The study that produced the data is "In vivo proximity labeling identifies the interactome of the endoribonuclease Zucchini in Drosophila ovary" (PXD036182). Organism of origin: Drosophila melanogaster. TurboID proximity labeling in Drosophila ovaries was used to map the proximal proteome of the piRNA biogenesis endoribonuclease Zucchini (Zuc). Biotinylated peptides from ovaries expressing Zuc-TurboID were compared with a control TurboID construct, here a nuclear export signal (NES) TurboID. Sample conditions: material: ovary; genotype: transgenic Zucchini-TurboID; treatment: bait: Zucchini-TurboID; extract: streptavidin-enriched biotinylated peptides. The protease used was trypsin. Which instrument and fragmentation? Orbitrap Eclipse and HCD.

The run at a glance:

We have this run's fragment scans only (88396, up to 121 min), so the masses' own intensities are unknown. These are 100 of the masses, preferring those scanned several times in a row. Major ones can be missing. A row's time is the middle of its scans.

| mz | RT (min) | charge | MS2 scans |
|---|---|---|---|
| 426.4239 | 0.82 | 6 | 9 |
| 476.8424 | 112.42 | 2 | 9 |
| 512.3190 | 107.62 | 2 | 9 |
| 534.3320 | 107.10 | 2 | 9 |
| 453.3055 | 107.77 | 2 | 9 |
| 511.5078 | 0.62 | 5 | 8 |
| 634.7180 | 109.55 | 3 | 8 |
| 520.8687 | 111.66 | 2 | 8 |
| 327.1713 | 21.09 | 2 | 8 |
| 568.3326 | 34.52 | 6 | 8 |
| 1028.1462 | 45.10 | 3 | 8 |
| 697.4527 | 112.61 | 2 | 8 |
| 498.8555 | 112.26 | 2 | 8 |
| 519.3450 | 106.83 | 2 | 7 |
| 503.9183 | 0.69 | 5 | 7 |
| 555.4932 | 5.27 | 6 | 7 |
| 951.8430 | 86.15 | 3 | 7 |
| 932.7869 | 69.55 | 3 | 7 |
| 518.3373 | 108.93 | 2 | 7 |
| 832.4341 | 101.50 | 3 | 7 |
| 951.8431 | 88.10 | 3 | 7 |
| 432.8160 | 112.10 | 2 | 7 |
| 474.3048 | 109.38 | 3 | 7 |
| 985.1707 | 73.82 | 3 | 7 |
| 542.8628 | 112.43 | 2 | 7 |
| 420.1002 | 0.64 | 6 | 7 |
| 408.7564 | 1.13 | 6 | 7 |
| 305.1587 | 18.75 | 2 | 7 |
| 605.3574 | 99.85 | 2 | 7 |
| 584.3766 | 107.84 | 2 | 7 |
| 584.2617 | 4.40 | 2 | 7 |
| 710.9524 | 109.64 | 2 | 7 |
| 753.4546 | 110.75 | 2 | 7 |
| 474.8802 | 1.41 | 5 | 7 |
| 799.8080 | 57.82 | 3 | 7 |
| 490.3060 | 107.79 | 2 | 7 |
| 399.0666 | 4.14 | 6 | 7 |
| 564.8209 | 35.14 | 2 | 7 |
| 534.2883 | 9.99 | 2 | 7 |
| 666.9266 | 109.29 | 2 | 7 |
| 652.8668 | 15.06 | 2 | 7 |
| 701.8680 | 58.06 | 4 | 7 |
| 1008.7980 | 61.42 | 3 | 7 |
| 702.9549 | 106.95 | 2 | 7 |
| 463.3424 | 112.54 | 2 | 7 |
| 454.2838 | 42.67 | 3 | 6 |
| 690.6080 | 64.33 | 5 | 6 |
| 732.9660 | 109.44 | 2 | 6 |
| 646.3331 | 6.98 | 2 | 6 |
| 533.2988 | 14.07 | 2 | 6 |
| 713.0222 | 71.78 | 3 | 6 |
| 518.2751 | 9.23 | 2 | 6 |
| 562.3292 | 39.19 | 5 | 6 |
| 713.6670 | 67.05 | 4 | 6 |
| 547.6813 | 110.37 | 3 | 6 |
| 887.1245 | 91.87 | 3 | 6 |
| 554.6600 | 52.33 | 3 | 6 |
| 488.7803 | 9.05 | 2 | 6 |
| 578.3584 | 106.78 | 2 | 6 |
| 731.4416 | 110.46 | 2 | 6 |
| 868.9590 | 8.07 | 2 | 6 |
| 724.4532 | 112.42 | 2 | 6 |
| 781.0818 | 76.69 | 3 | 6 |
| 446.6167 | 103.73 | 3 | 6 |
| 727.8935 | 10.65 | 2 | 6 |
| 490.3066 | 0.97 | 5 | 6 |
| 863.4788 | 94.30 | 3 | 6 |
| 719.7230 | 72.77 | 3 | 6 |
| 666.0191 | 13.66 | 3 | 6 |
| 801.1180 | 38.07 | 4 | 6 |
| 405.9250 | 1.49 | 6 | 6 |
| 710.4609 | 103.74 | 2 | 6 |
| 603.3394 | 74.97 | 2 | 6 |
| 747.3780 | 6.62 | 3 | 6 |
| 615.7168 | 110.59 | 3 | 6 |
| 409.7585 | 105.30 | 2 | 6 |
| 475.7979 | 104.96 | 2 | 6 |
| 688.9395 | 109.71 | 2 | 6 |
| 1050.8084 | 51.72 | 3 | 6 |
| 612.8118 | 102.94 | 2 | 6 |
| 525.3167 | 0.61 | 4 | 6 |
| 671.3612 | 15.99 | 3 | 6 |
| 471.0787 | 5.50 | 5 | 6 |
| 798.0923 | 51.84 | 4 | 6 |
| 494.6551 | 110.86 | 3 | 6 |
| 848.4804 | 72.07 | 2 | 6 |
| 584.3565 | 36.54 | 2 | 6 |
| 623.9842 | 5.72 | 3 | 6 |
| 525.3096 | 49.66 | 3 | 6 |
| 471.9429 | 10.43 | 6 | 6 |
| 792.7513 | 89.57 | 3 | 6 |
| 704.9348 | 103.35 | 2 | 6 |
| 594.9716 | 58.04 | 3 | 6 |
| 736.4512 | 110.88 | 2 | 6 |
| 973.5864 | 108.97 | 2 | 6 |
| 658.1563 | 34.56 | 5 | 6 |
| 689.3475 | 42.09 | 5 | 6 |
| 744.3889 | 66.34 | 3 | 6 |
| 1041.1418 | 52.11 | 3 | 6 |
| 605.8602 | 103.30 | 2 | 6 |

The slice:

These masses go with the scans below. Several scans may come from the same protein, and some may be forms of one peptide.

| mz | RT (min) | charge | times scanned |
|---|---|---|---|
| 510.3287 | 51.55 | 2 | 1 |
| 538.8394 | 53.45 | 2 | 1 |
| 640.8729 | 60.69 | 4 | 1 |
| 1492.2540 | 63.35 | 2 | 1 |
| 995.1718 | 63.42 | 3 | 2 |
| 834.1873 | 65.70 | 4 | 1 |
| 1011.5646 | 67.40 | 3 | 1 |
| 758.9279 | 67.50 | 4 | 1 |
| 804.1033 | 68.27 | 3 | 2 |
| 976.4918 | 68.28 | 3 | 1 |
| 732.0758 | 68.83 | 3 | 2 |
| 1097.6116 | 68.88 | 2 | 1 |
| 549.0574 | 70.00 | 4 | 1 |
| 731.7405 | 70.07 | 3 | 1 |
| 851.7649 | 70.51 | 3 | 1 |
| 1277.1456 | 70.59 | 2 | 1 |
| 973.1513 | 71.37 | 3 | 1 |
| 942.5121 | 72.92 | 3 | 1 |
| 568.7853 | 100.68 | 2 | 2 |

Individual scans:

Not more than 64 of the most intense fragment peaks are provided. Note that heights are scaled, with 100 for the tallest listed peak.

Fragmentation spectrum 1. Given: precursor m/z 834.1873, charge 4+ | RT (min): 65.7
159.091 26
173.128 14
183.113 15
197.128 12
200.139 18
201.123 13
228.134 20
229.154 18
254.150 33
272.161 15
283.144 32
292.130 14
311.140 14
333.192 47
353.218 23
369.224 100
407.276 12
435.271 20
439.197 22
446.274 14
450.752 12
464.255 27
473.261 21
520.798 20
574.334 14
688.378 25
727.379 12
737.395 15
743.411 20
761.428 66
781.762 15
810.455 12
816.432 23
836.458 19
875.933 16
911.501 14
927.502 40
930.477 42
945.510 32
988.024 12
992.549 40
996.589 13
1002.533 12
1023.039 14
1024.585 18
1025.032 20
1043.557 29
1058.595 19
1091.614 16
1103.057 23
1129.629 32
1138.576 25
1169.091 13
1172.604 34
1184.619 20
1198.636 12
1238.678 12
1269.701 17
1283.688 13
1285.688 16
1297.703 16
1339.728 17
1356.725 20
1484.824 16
Peaks accounted for:
333.192 y2 +WK
446.274 y3 +I
574.334 y5 +GA
688.378 y6 +N
816.432 y7 +Q
930.477 y8 +N
1043.557 y9 +L
1172.604 y10 +E
1285.688 y11 +I
1356.725 y12 +A
1484.824 y13 +K
1023.039 y18++
1103.057 y19++ +C[Carbamidomethyl]
1138.576 y20++ +A
435.271 b4
761.428 b7 +PTQ
945.510 b9 +PS
473.261 b9++
1058.595 b10 +L
1129.629 b11 +A
875.933 b16++
1025.032 b19++ +VKA
743.411 b7-H2O
927.502 b9-H2O
464.255 b9-H2O++
520.798 b10-H2O++
407.276 a4
173.128 internal SL-CO
183.113 internal SL-H2O
200.139 internal KA
201.123 internal SL
228.134 internal LN
254.150 internal SLA-H2O
272.161 internal SLA
159.091 Imm-W
Shortlist:
* LLAHPTQPSLAC[Carbamidomethyl]AENFVKAIELNQNGAIWK	99%

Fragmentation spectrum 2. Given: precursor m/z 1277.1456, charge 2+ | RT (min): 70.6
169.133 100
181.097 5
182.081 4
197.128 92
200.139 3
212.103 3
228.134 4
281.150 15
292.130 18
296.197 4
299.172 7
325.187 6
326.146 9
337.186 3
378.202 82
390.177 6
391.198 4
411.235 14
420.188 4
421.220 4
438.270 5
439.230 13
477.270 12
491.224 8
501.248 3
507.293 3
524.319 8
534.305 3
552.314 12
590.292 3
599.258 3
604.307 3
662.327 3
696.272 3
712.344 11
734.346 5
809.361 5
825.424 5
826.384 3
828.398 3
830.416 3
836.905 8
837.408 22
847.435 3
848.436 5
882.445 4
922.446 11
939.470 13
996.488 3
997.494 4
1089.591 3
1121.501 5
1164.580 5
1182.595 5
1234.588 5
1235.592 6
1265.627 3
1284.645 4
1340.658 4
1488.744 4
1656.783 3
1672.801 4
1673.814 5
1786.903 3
Peaks accounted for:
182.081 y1 +Y
281.150 y2 +V
378.202 y3 +P
477.270 y4 +V
212.103 b3 +GGP
326.146 b5 +GG
439.230 b6 +I
552.314 b7 +I
712.344 b8 +C[Carbamidomethyl]
826.384 b9 +N
939.470 b10 +I
996.488 b11 +G
1182.595 b13 +SV
1340.658 b15 +TG
1672.801 b18 +FNA
421.220 b6-H2O
534.305 b7-H2O
809.361 b9-NH3
922.446 b10-NH3
1164.580 b13-H2O
1265.627 b14-H2O
411.235 a6
524.319 a7
228.134 internal GGI
296.197 internal VPV
299.172 internal NAI
325.187 internal QVP
390.177 internal GFNA
391.198 internal YQV
420.188 internal TGFN
438.270 internal PGGII
501.248 internal IIC[Carbamidomethyl]N
997.494 b11 isotope
1673.814 b18 isotope
Shortlist:
* GGPGGIIC[Carbamidomethyl]NIGSVTGFNAIYQVPVY	99%

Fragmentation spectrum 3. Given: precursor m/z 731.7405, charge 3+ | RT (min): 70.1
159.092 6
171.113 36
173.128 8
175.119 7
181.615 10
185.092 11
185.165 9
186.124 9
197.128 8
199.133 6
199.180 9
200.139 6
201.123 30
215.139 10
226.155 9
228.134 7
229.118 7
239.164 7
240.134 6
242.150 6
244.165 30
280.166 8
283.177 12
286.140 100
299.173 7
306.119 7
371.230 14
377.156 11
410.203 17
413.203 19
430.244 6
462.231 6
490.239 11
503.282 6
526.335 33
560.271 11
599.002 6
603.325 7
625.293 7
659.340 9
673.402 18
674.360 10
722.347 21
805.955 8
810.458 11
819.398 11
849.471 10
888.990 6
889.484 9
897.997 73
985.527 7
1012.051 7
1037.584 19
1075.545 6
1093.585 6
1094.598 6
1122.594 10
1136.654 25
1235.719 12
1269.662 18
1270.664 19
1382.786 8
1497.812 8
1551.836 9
Peaks accounted for:
244.165 y2 +PK
526.335 y5 +PGK
673.402 y6 +F
810.458 y7 +H
1037.584 y9 +NL
1136.654 y10 +V
1235.719 y11 +V
1382.786 y12 +F
1497.812 y13 +D
805.955 y14++ +L
849.471 y15++ +S
897.997 y16++ +P
1012.051 y18++ +DI
171.113 b2 +GI
286.140 b3 +D
1270.664 b12
226.155 y2-H2O
888.990 y16-H2O++
889.484 y16-NH3++
173.128 internal SL-CO
185.092 internal PS
186.124 internal GK
200.139 internal NL-CO
201.123 internal SL
228.134 internal NL
229.118 internal ID
283.177 internal PGK
413.203 internal DIPS
430.244 internal FPGK
560.271 internal PSLDF
659.340 internal PSLDFV
Shortlist:
* GIDIPSLDFVVNLHFPGKPK	99%

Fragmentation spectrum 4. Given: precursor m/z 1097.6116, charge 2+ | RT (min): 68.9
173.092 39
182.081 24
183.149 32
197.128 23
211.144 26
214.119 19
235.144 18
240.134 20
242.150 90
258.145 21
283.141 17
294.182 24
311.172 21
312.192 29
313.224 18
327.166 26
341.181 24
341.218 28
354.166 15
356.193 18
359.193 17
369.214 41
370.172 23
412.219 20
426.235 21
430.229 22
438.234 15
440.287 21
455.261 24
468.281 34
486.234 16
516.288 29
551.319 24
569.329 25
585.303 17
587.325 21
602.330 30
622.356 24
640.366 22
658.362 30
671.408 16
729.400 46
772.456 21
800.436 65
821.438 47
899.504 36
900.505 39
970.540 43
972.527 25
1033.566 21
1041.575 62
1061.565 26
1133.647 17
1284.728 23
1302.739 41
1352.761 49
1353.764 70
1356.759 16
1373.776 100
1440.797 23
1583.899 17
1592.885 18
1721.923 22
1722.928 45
Peaks accounted for:
182.081 y1 +Y
354.166 y3 +TA
821.438 y8
1133.647 y11 +KLA
1592.885 y16
242.150 b3 +AAV
341.218 b4 +V
455.261 b5 +N
602.330 b6 +F
1061.565 b11
1302.739 b13 +KL
1373.776 b14 +A
1583.899 b16 +PI
1722.928 y17-NH3
438.234 b5-NH3
585.303 b6-NH3
1284.728 b13-H2O
1356.759 b14-NH3
313.224 a4
1033.566 a11
240.134 internal TGV-H2O
258.145 internal TGV
294.182 internal PIT-H2O
312.192 internal PIT
359.193 internal SSLA
369.214 internal PITG
468.281 internal PITGV
569.329 internal PITGVT
Shortlist:
* AAVVNFTSSLAKLAPITGVTAY	90%

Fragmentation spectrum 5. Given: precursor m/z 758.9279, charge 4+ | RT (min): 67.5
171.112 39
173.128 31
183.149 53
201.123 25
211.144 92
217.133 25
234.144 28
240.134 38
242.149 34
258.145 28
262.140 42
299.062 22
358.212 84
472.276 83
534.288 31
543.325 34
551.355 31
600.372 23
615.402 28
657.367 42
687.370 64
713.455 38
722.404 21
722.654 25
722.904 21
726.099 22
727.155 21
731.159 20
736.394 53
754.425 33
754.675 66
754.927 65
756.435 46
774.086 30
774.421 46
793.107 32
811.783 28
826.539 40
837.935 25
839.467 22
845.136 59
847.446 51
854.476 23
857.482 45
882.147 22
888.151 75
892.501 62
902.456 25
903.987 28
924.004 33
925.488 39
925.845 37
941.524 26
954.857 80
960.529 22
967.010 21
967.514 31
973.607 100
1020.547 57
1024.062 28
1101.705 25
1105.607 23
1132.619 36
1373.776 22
Relative to scan 4, this peptide measures about 838.47 Da heavier. Shared peaks include scan 4's b3 and b14. Moved by the same mass: that scan's y1 to 1020.547 (y9 here).
Peaks accounted for:
543.325 y5
657.367 y6 +N
756.435 y7 +V
857.482 y8 +T
1020.547 y9 +Y
242.149 b3 +AAV
1373.776 b14
839.467 y8-H2O
754.425 prec-H2O++++
754.675 prec-NH3++++
754.927 prec-NH3++++ isotope
Shortlist:
* AAVVNFTSSLAKLAPITGVTAYTVNPGITR	60%

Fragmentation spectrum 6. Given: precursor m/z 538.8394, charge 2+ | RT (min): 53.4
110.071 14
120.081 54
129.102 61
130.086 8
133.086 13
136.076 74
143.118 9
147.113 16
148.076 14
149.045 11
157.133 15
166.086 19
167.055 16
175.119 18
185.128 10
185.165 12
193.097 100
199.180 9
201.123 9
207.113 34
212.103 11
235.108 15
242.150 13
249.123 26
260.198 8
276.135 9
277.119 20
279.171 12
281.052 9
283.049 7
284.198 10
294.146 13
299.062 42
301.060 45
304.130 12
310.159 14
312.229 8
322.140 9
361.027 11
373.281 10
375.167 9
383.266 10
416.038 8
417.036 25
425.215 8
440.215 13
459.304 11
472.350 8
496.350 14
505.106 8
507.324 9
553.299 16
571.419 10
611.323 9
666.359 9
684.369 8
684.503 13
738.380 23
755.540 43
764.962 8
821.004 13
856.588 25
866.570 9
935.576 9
Peaks accounted for:
147.113 y1 +K
260.198 y2 +L
373.281 y3 +L
472.350 y4 +V
571.419 y5 +V
684.503 y6 +L
755.540 y7 +A
856.588 y8 +T
322.140 b2 +[Carbamidomethyl]-YT
129.102 y1-H2O
130.086 y1-NH3
304.130 b2-H2O
375.167 b3-H2O
193.097 a1
294.146 a2
284.198 internal ALV
312.229 internal LVV
383.266 internal ALVV
136.076 Imm-Y
Shortlist:
* [Carbamidomethyl]-YTALVVLLK	85%

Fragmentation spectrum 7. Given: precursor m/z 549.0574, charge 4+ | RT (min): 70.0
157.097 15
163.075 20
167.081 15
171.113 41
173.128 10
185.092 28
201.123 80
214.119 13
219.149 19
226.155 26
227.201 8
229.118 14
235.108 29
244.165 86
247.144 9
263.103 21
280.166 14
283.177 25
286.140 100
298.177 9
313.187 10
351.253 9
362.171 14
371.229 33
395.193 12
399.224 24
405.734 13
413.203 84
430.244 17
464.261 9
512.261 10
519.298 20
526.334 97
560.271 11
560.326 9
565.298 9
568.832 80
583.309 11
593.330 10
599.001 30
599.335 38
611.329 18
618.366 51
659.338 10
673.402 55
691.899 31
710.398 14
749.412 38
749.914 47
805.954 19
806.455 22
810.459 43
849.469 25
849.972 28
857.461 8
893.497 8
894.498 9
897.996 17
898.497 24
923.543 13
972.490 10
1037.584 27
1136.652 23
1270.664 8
Same neutral mass as scan 3, at another charge and at about the same time. Recurring here: scan 3's y5, y6, y7, y9, y10, y14++, y15++ and y16++.
Peaks accounted for:
244.165 y2 +PK
526.334 y5 +PGK
673.402 y6 +F
810.459 y7 +H
405.734 y7++
923.543 y8 +L
1037.584 y9 +N
519.298 y9++
1136.652 y10 +V
568.832 y10++
618.366 y11++ +V
691.899 y12++ +F
749.412 y13++ +D
805.954 y14++ +L
849.469 y15++ +S
897.996 y16++ +P
599.001 y16+++
171.113 b2 +GI
286.140 b3 +D
399.224 b4 +I
583.309 b6 +PS
1270.664 b12
226.155 y2-H2O
565.298 b6-H2O
371.229 a4
157.097 internal PS-CO
167.081 internal PS-H2O
173.128 internal SL-CO
185.092 internal PS
201.123 internal SL
214.119 internal VN
219.149 internal FV-CO
229.118 internal ID
235.108 internal DF-CO
247.144 internal FV
263.103 internal DF
280.166 internal IPS-H2O
283.177 internal PGK
298.177 internal IPS
313.187 internal VVN
362.171 internal DFV
413.203 internal DIPS
430.244 internal FPGK
464.261 internal VNLH
512.261 internal NLHF
560.271 internal PSLDF
659.338 internal PSLDFV
599.335 y16+++ isotope
749.914 y13++ isotope
806.455 y14++ isotope
849.972 y15++ isotope
898.497 y16++ isotope
Shortlist:
* GIDIPSLDFVVNLHFPGKPK	99%

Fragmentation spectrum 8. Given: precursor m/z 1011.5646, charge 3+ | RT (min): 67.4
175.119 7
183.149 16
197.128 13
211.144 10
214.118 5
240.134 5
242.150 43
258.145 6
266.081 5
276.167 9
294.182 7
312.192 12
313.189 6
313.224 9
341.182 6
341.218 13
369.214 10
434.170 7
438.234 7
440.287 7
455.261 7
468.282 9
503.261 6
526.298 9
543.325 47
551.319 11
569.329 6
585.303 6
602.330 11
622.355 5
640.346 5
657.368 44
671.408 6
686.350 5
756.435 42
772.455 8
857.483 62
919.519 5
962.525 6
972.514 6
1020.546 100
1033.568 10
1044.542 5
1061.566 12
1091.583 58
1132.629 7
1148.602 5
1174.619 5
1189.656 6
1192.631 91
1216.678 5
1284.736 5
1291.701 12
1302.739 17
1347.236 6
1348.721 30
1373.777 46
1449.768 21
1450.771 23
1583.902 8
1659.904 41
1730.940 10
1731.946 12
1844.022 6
Relative to scan 4, this peptide measures about 838.46 Da heavier. Recurring here: scan 4's b3, b4, b5, b6, b11, b13, b14 and b16. Shifted by that mass: that scan's y1 to 1020.546 (y9 here), y3 to 1192.631 (y11 here), y8 to 1659.904 (y16 here).
Peaks accounted for:
175.119 y1 +R
276.167 y2 +T
543.325 y5 +PGI
657.368 y6 +N
756.435 y7 +V
857.483 y8 +T
1020.546 y9 +Y
1091.583 y10 +A
1192.631 y11 +T
1291.701 y12 +V
1348.721 y13 +G
1449.768 y14 +T
1659.904 y16 +PI
1730.940 y17 +A
1844.022 y18 +L
242.150 b3 +AAV
341.218 b4 +V
455.261 b5 +N
602.330 b6 +F
1061.566 b11
1189.656 b12 +K
1302.739 b13 +L
1373.777 b14 +A
1583.902 b16 +PI
526.298 y5-NH3
640.346 y6-NH3
1174.619 y11-H2O
438.234 b5-NH3
585.303 b6-NH3
686.350 b7-NH3
972.514 b10-H2O
1044.542 b11-NH3
1284.736 b13-H2O
313.224 a4
1033.568 a11
183.149 internal PI-CO
211.144 internal PI
214.118 internal VN
240.134 internal TGV-H2O
258.145 internal TGV
294.182 internal PIT-H2O
312.192 internal PIT
313.189 internal VVN
369.214 internal PITG
468.282 internal PITGV
569.329 internal PITGVT
1450.771 y14 isotope
1731.946 y17 isotope
Shortlist:
* AAVVNFTSSLAKLAPITGVTAYTVNPGITR	99%

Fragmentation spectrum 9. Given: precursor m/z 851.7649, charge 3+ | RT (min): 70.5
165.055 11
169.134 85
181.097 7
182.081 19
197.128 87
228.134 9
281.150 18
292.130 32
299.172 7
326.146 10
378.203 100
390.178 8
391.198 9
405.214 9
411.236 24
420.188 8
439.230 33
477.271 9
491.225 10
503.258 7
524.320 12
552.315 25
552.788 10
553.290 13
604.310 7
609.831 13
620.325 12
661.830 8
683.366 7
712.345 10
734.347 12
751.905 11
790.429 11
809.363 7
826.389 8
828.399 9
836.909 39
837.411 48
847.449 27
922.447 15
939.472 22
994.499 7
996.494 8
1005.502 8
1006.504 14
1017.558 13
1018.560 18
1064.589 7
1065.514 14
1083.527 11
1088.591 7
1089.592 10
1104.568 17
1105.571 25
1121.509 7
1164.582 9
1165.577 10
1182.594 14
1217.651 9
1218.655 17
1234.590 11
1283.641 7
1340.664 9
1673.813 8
Same neutral mass as scan 2, in a different charge state and at about the same time. Recurring here: that scan's b10, b11, b13, b15, y1, y2, y3 and y4.
Peaks accounted for:
182.081 y1 +Y
281.150 y2 +V
378.203 y3 +P
477.271 y4 +V
326.146 b5
439.230 b6 +I
552.315 b7 +I
712.345 b8 +C[Carbamidomethyl]
826.389 b9 +N
939.472 b10 +I
996.494 b11 +G
1083.527 b12 +S
1182.594 b13 +V
1283.641 b14 +T
1340.664 b15 +G
809.363 b9-NH3
922.447 b10-NH3
1065.514 b12-H2O
1164.582 b13-H2O
1165.577 b13-NH3
411.236 a6
524.320 a7
228.134 internal GGI
299.172 internal NAI
390.178 internal GFNA
391.198 internal YQV
405.214 internal IYQ
420.188 internal TGFN
Shortlist:
* GGPGGIIC[Carbamidomethyl]NIGSVTGFNAIYQVPVY	99%

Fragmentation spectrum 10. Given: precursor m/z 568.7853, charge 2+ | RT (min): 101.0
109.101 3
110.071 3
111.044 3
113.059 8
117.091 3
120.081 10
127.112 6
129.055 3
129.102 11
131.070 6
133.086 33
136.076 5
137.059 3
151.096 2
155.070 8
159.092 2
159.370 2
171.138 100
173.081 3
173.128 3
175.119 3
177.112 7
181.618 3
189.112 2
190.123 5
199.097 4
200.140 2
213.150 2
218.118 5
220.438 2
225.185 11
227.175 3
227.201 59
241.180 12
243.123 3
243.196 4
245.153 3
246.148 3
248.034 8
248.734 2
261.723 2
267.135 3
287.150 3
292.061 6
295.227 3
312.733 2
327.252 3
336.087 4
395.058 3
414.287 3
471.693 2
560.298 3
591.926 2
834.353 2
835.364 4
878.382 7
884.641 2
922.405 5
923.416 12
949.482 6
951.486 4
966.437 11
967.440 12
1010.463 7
Peaks accounted for: no ion series assigned
Shortlist: no confident match

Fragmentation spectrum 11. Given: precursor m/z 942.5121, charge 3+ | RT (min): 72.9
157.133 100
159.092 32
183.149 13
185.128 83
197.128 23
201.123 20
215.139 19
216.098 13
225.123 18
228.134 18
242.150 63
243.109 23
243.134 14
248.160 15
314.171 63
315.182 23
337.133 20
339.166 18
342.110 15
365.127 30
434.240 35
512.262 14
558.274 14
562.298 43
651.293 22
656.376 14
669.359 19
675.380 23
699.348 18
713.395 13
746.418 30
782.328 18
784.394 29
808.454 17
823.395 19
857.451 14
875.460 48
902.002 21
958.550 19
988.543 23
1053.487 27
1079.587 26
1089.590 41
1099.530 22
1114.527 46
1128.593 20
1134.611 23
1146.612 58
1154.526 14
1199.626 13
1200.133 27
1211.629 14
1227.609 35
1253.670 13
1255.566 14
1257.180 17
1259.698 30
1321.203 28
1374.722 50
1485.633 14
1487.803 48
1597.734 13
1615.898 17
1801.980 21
Peaks accounted for:
248.160 y2 +TK
434.240 y3 +W
562.298 y4 +Q
675.380 y5 +I
746.418 y6 +A
875.460 y7 +E
988.543 y8 +L
1089.590 y9 +T
1146.612 y10 +G
1259.698 y11 +L
1374.722 y12 +D
1487.803 y13 +L
1615.898 y14 +K
808.454 y14++
1801.980 y15 +W
1200.133 y21++
1321.203 y23++ +EL
185.128 b2 +AI
314.171 b3 +E
669.359 b6 +LNQ
857.451 y7-H2O
1128.593 y10-H2O
1134.611 y20-NH3++
823.395 b8-NH3
157.133 a2
197.128 internal TL-H2O
215.139 internal TL
225.123 internal IE-H2O
228.134 internal LN
242.150 internal IQ
243.109 internal NQ
243.134 internal IE
315.182 internal WK
159.092 Imm-W
Shortlist:
* AIELNQNGAIWKLDLGTLEAIQWTK	99%

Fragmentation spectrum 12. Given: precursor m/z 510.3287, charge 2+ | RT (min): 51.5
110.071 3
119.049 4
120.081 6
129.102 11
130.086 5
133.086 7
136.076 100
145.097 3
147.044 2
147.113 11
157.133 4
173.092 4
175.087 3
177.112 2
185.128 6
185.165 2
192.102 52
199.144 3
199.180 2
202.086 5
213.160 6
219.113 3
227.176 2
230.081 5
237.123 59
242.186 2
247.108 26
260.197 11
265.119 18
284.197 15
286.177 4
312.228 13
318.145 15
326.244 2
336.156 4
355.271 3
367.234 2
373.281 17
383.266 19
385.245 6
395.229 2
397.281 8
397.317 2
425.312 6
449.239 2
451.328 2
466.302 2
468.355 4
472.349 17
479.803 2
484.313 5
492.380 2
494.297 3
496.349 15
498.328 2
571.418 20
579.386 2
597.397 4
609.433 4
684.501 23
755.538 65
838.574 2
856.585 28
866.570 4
Against scan 6, the neutral mass is about 57.02 Da lighter. Shared peaks include that scan's y1, y2, y3, y4, y5, y6, y7 and y8. Shifted by that mass: scan 6's b2 to 265.119.
Peaks accounted for:
147.113 y1 +K
260.197 y2 +L
373.281 y3 +L
472.349 y4 +V
571.418 y5 +V
684.501 y6 +L
755.538 y7 +A
856.585 y8 +T
265.119 b2 +YT
336.156 b3 +A
449.239 b4 +L
129.102 y1-H2O
130.086 y1-NH3
242.186 y2-H2O
355.271 y3-H2O
838.574 y8-H2O
247.108 b2-H2O
318.145 b3-H2O
237.123 a2
145.097 internal TA-CO
157.133 internal AL-CO
173.092 internal TA
185.128 internal AL
185.165 internal LV-CO
199.144 internal VV
199.180 internal LL-CO
213.160 internal LV
227.176 internal LL
284.197 internal ALV
286.177 internal TAL
312.228 internal LVV
326.244 internal VLL
383.266 internal ALVV
385.245 internal TALV
425.312 internal LVVL
136.076 Imm-Y
Shortlist:
* YTALVVLLK	99%

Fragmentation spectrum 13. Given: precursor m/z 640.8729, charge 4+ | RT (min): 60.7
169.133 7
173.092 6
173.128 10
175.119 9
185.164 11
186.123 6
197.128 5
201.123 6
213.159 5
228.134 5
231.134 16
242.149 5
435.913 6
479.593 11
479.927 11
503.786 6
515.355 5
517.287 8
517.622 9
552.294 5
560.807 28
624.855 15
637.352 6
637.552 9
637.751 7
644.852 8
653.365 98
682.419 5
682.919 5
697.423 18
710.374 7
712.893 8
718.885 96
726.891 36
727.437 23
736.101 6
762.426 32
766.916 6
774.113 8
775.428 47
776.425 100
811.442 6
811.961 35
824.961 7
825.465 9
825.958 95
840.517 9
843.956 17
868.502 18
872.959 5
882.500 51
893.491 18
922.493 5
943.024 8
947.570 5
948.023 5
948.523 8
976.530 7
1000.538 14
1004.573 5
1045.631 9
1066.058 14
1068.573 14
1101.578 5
Peaks accounted for:
515.355 y5
727.437 y7 +PD
840.517 y8 +L
947.570 y17++
1045.631 y19++ +PV
697.423 y19+++
242.149 b3 +AGL
Shortlist:
* AGLNDPVLIRLDVESKLPDALALK	90%

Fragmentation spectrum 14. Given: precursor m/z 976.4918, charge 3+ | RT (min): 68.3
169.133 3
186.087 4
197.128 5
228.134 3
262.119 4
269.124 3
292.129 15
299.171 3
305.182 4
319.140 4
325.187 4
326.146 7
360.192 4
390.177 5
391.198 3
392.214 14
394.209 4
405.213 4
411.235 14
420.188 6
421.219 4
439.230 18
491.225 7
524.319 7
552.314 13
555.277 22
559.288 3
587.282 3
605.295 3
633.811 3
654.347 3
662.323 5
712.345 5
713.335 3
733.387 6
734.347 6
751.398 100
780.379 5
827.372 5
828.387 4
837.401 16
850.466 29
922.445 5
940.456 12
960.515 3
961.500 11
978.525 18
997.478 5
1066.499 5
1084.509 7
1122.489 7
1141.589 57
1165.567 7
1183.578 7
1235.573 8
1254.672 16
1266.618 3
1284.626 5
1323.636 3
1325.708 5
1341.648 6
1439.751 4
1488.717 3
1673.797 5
Compared with scan 2, this peptide measures about 374.18 Da heavier. The peaks in common include that scan's b5, b6, b7 and b8.
Peaks accounted for:
305.182 y3 +GTK
392.214 y4 +S
555.277 y5 +Y
654.347 y6 +V
751.398 y7 +P
850.466 y8 +V
978.525 y9 +Q
1141.589 y10 +Y
1254.672 y11 +I
1325.708 y12 +A
1439.751 y13 +N
269.124 b4
326.146 b5 +G
439.230 b6 +I
552.314 b7 +I
712.345 b8 +C[Carbamidomethyl]
827.372 b9 +N[Deamidated]
940.456 b10 +I
997.478 b11 +G
1084.509 b12 +S
1183.578 b13 +V
1284.626 b14 +T
1341.648 b15 +G
1488.717 b16 +F
1673.797 b18 +NA
733.387 y7-H2O
960.515 y9-H2O
961.500 y9-NH3
421.219 b6-H2O
922.445 b10-H2O
1066.499 b12-H2O
1165.567 b13-H2O
1266.618 b14-H2O
1323.636 b15-H2O
411.235 a6
524.319 a7
169.133 internal VP-CO
186.087 internal NA
197.128 internal VP
228.134 internal QV
262.119 internal FN
292.129 internal YQ
299.171 internal NAI
319.140 internal GFN
325.187 internal QVP
360.192 internal PVY
390.177 internal GFNA
391.198 internal YQV
405.213 internal IYQ
420.188 internal TGFN
605.295 internal PVYSGT
Shortlist:
* GGPGGIIC[Carbamidomethyl]N[Deamidated]IGSVTGFNAIYQVPVYSGTK	99%

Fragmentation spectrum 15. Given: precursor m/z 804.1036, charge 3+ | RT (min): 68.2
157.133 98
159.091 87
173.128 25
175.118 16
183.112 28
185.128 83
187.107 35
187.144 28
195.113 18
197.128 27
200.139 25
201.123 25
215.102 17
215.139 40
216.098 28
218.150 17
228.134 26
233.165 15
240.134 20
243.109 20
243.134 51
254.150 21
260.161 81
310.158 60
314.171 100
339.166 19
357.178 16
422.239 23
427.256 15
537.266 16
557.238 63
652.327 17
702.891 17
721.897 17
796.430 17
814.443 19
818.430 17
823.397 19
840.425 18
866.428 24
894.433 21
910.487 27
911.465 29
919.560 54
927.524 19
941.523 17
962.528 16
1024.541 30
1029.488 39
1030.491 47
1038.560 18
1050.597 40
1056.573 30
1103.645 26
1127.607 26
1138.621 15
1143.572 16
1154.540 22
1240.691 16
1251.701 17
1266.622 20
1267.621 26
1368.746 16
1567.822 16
Compared with scan 11, the neutral mass is about 415.23 Da lighter. Recurring here: scan 11's b2 and b3. Shifted by that mass: scan 11's y5 to 260.161 (y2 here).
Peaks accounted for:
260.161 y2 +IQ
185.128 b2 +AI
314.171 b3 +E
427.256 b4 +L
840.425 b8
911.465 b9 +A
1024.541 b10 +I
243.134 y2-NH3
1368.746 y12-H2O
652.327 b6-NH3
823.397 b8-NH3
894.433 b9-NH3
910.487 b17-H2O++
157.133 a2
243.109 internal NGA
339.166 internal ELN-H2O
357.178 internal ELN
159.091 Imm-W
Shortlist:
* AIELNQNGAIWKLDLGTLEAIQ	90%

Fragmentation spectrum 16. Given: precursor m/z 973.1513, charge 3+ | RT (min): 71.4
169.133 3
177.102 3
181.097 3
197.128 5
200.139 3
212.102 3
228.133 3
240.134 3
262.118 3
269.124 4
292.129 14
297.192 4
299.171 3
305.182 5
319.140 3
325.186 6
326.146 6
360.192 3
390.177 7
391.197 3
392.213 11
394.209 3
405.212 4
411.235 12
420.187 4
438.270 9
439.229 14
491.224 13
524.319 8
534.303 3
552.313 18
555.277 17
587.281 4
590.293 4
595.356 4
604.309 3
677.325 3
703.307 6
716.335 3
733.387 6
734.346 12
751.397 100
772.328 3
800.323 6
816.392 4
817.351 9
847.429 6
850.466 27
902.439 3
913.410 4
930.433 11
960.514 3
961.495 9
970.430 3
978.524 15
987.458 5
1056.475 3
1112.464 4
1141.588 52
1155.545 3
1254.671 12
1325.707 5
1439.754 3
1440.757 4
Compared with scan 14, this peptide measures about 10.02 Da lighter. Shared peaks include scan 14's y5, y7, y8, y9, y10, y11, y12 and y13. Moved by the same mass: that scan's b9 to 817.351, b10 to 930.433, b11 to 987.458.
Peaks accounted for:
305.182 y3 +GTK
392.213 y4 +S
555.277 y5 +Y
751.397 y7 +PV
850.466 y8 +V
978.524 y9 +Q
1141.588 y10 +Y
1254.671 y11 +I
1325.707 y12 +A
1439.754 y13 +N
212.102 b3 +GGP
269.124 b4 +G
326.146 b5 +G
439.229 b6 +I
552.313 b7 +I
703.307 b8 +C[Trioxidation]
817.351 b9 +N
930.433 b10 +I
987.458 b11 +G
733.387 y7-H2O
960.514 y9-H2O
961.495 y9-NH3
534.303 b7-H2O
800.323 b9-NH3
913.410 b10-NH3
970.430 b11-NH3
1056.475 b12-H2O
1155.545 b13-H2O
411.235 a6
524.319 a7
902.439 a10
169.133 internal VP-CO
197.128 internal VP
200.139 internal NI-CO
228.133 internal NI
262.118 internal FN
292.129 internal YQ
299.171 internal NAI
319.140 internal GFN
325.186 internal QVP
360.192 internal PVY
390.177 internal GFNA
391.197 internal YQV
405.212 internal IYQ
420.187 internal TGFN
438.270 internal PGGII
1440.757 y13 isotope
Shortlist:
* GGPGGIIC[Trioxidation]NIGSVTGFNAIYQVPVYSGTK	90%

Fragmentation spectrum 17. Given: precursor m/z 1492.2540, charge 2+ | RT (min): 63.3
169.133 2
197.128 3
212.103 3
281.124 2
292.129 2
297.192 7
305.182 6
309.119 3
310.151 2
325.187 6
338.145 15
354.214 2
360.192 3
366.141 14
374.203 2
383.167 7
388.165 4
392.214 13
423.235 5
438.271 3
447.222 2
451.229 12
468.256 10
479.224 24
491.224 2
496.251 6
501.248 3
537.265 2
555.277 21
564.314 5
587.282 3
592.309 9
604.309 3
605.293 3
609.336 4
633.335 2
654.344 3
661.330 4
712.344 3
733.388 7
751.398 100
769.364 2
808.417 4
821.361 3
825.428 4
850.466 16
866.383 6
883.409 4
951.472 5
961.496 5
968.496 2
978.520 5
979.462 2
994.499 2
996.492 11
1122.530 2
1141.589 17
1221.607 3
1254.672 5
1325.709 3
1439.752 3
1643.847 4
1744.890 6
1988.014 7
Peaks accounted for: no ion series assigned
Shortlist: unidentified

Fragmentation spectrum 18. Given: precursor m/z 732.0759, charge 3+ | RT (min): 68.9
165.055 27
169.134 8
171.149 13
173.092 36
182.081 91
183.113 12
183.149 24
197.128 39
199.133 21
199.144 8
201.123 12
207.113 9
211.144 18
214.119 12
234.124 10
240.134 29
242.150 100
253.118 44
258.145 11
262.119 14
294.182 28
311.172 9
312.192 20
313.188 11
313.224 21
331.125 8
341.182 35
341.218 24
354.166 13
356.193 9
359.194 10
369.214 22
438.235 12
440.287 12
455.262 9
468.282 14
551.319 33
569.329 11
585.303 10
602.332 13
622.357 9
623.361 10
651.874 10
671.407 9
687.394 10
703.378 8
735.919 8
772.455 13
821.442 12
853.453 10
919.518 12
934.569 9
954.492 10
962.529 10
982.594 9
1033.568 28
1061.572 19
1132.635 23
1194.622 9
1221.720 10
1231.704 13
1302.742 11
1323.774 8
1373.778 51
The same neutral mass as scan 4, at another charge and at about the same time. The peaks in common include scan 4's b5, b6, b11, b13, b14, y1, y3 and y8.
Peaks accounted for:
182.081 y1 +Y
253.118 y2 +A
354.166 y3 +T
821.442 y8
242.150 b3 +AAV
341.218 b4 +V
455.262 b5 +N
602.332 b6 +F
703.378 b7 +T
1061.572 b11
1302.742 b13 +KL
651.874 b13++
1373.778 b14 +A
687.394 b14++
735.919 b15++ +P
438.235 b5-NH3
585.303 b6-NH3
313.224 a4
1033.568 a11
240.134 internal TGV-H2O
258.145 internal TGV
294.182 internal PIT-H2O
312.192 internal PIT
313.188 internal VVN
359.194 internal SSLA
369.214 internal PITG
468.282 internal PITGV
569.329 internal PITGVT
Shortlist:
* AAVVNFTSSLAKLAPITGVTAY	99%

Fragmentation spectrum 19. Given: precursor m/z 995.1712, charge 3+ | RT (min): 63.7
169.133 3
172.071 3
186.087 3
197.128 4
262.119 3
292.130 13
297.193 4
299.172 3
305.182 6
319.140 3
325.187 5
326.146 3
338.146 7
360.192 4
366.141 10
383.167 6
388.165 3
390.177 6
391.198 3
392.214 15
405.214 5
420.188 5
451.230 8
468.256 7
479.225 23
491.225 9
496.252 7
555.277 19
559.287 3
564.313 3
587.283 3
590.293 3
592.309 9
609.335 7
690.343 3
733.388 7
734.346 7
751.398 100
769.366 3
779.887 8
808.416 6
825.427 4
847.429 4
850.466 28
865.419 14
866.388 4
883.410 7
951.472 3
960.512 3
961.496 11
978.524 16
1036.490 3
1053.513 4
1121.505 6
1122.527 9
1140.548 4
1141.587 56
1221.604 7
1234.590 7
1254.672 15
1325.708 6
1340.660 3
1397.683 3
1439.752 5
Peaks accounted for:
305.182 y3 +GTK
392.214 y4 +S
555.277 y5 +Y
751.398 y7 +PV
850.466 y8 +V
978.524 y9 +Q
1141.587 y10 +Y
1254.672 y11 +I
1325.708 y12 +A
1439.752 y13 +N
172.071 b2 +[Carbamidomethyl]-GG
326.146 b4 +PG
383.167 b5 +G
496.252 b6 +I
609.335 b7 +I
769.366 b8 +C[Carbamidomethyl]
883.410 b9 +N
1053.513 b11 +IG
1140.548 b12 +S
1340.660 b14 +VT
1397.683 b15 +G
733.388 y7-H2O
960.512 y9-H2O
961.496 y9-NH3
866.388 b9-NH3
1036.490 b11-NH3
1122.527 b12-H2O
1221.604 b13-H2O
468.256 a6
169.133 internal VP-CO
186.087 internal NA
197.128 internal VP
262.119 internal FN
292.130 internal YQ
299.172 internal NAI
319.140 internal GFN
325.187 internal QVP
360.192 internal PVY
388.165 internal IC[Carbamidomethyl]N
390.177 internal GFNA
391.198 internal YQV
405.214 internal IYQ
420.188 internal TGFN
Shortlist:
* [Carbamidomethyl]-GGPGGIIC[Carbamidomethyl]NIGSVTGFNAIYQVPVYSGTK	40%

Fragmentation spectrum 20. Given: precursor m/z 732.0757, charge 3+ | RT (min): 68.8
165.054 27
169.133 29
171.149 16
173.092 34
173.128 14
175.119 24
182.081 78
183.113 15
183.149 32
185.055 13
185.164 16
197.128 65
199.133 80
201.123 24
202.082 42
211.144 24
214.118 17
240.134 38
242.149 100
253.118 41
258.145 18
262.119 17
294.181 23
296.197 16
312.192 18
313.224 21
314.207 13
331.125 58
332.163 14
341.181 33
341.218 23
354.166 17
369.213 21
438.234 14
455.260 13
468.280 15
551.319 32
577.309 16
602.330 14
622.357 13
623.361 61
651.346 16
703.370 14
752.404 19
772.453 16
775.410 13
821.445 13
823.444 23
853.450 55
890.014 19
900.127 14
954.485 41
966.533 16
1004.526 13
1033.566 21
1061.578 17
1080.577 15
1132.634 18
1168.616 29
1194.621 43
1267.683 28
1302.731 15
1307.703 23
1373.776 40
The same precursor as scan 18 and at about the same time. Recurring here: scan 18's b6, b7, b13, b14, y1, y2, y3 and y8.
Peaks accounted for:
182.081 y1 +Y
253.118 y2 +A
354.166 y3 +T
821.445 y8
242.149 b3 +AAV
341.218 b4 +V
455.260 b5 +N
602.330 b6 +F
703.370 b7 +T
1302.731 b13
1373.776 b14 +A
438.234 b5-NH3
313.224 a4
240.134 internal TGV-H2O
258.145 internal TGV
294.181 internal PIT-H2O
312.192 internal PIT
369.213 internal PITG
468.280 internal PITGV
Shortlist:
* AAVVNFTSSLAKLAPITGVTAY	99%

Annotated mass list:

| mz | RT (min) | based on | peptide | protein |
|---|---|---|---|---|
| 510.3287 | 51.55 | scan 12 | YTALVVLLK | ATP-dependent RNA helicase DDX54 (Q8SY39) |
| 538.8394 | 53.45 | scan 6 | [Carbamidomethyl]-YTALVVLLK | ATP-dependent RNA helicase DDX54 (Q8SY39) |
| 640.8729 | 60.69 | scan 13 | AGLNDPVLIRLDVESKLPDALALK | ATP-dependent RNA helicase DDX54 (Q8SY39) |
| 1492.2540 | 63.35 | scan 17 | unknown | - |
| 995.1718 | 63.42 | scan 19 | [Carbamidomethyl]-GGPGGIIC[Carbamidomethyl]NIGSVTGFNAIYQVPVYSGTK (only a guess) | Adh, if the peptide is right |
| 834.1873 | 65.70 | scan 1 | LLAHPTQPSLAC[Carbamidomethyl]AENFVKAIELNQNGAIWK | Adh |
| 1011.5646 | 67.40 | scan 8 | AAVVNFTSSLAKLAPITGVTAYTVNPGITR | Adh |
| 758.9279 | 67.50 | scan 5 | AAVVNFTSSLAKLAPITGVTAYTVNPGITR (uncertain) | Adh, if the peptide is right |
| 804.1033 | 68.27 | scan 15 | AIELNQNGAIWKLDLGTLEAIQ | Adh |
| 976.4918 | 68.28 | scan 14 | GGPGGIIC[Carbamidomethyl]N[Deamidated]IGSVTGFNAIYQVPVYSGTK | Adh |
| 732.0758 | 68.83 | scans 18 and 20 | AAVVNFTSSLAKLAPITGVTAY | Adh |
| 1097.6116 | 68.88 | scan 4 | AAVVNFTSSLAKLAPITGVTAY | Adh |
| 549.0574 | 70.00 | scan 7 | GIDIPSLDFVVNLHFPGKPK | ATP-dependent RNA helicase DDX54 (Q8SY39) |
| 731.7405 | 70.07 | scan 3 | GIDIPSLDFVVNLHFPGKPK | ATP-dependent RNA helicase DDX54 (Q8SY39) |
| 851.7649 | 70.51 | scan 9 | GGPGGIIC[Carbamidomethyl]NIGSVTGFNAIYQVPVY | Adh |
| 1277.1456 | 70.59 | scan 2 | GGPGGIIC[Carbamidomethyl]NIGSVTGFNAIYQVPVY | Adh |
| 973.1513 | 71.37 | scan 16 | GGPGGIIC[Trioxidation]NIGSVTGFNAIYQVPVYSGTK | Adh |
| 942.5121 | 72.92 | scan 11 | AIELNQNGAIWKLDLGTLEAIQWTK | Adh |
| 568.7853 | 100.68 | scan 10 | unknown | - |

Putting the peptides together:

- Scans 1, 2, 4, 8, 9, 11, 14, 15, 16, 18 and 20: 7 peptides of Alcohol dehydrogenase (Adh, P00334). These scans cover residues 129-187 and 208-250 of its 256 residues. Scans 5 and 19 may belong here too.
- Scans 3, 6, 7, 12 and 13: 3 peptides of ATP-dependent RNA helicase DDX54 (CG6994, Q8SY39). These scans cover residues 234-257, 267-275 and 344-363 of its 827 residues.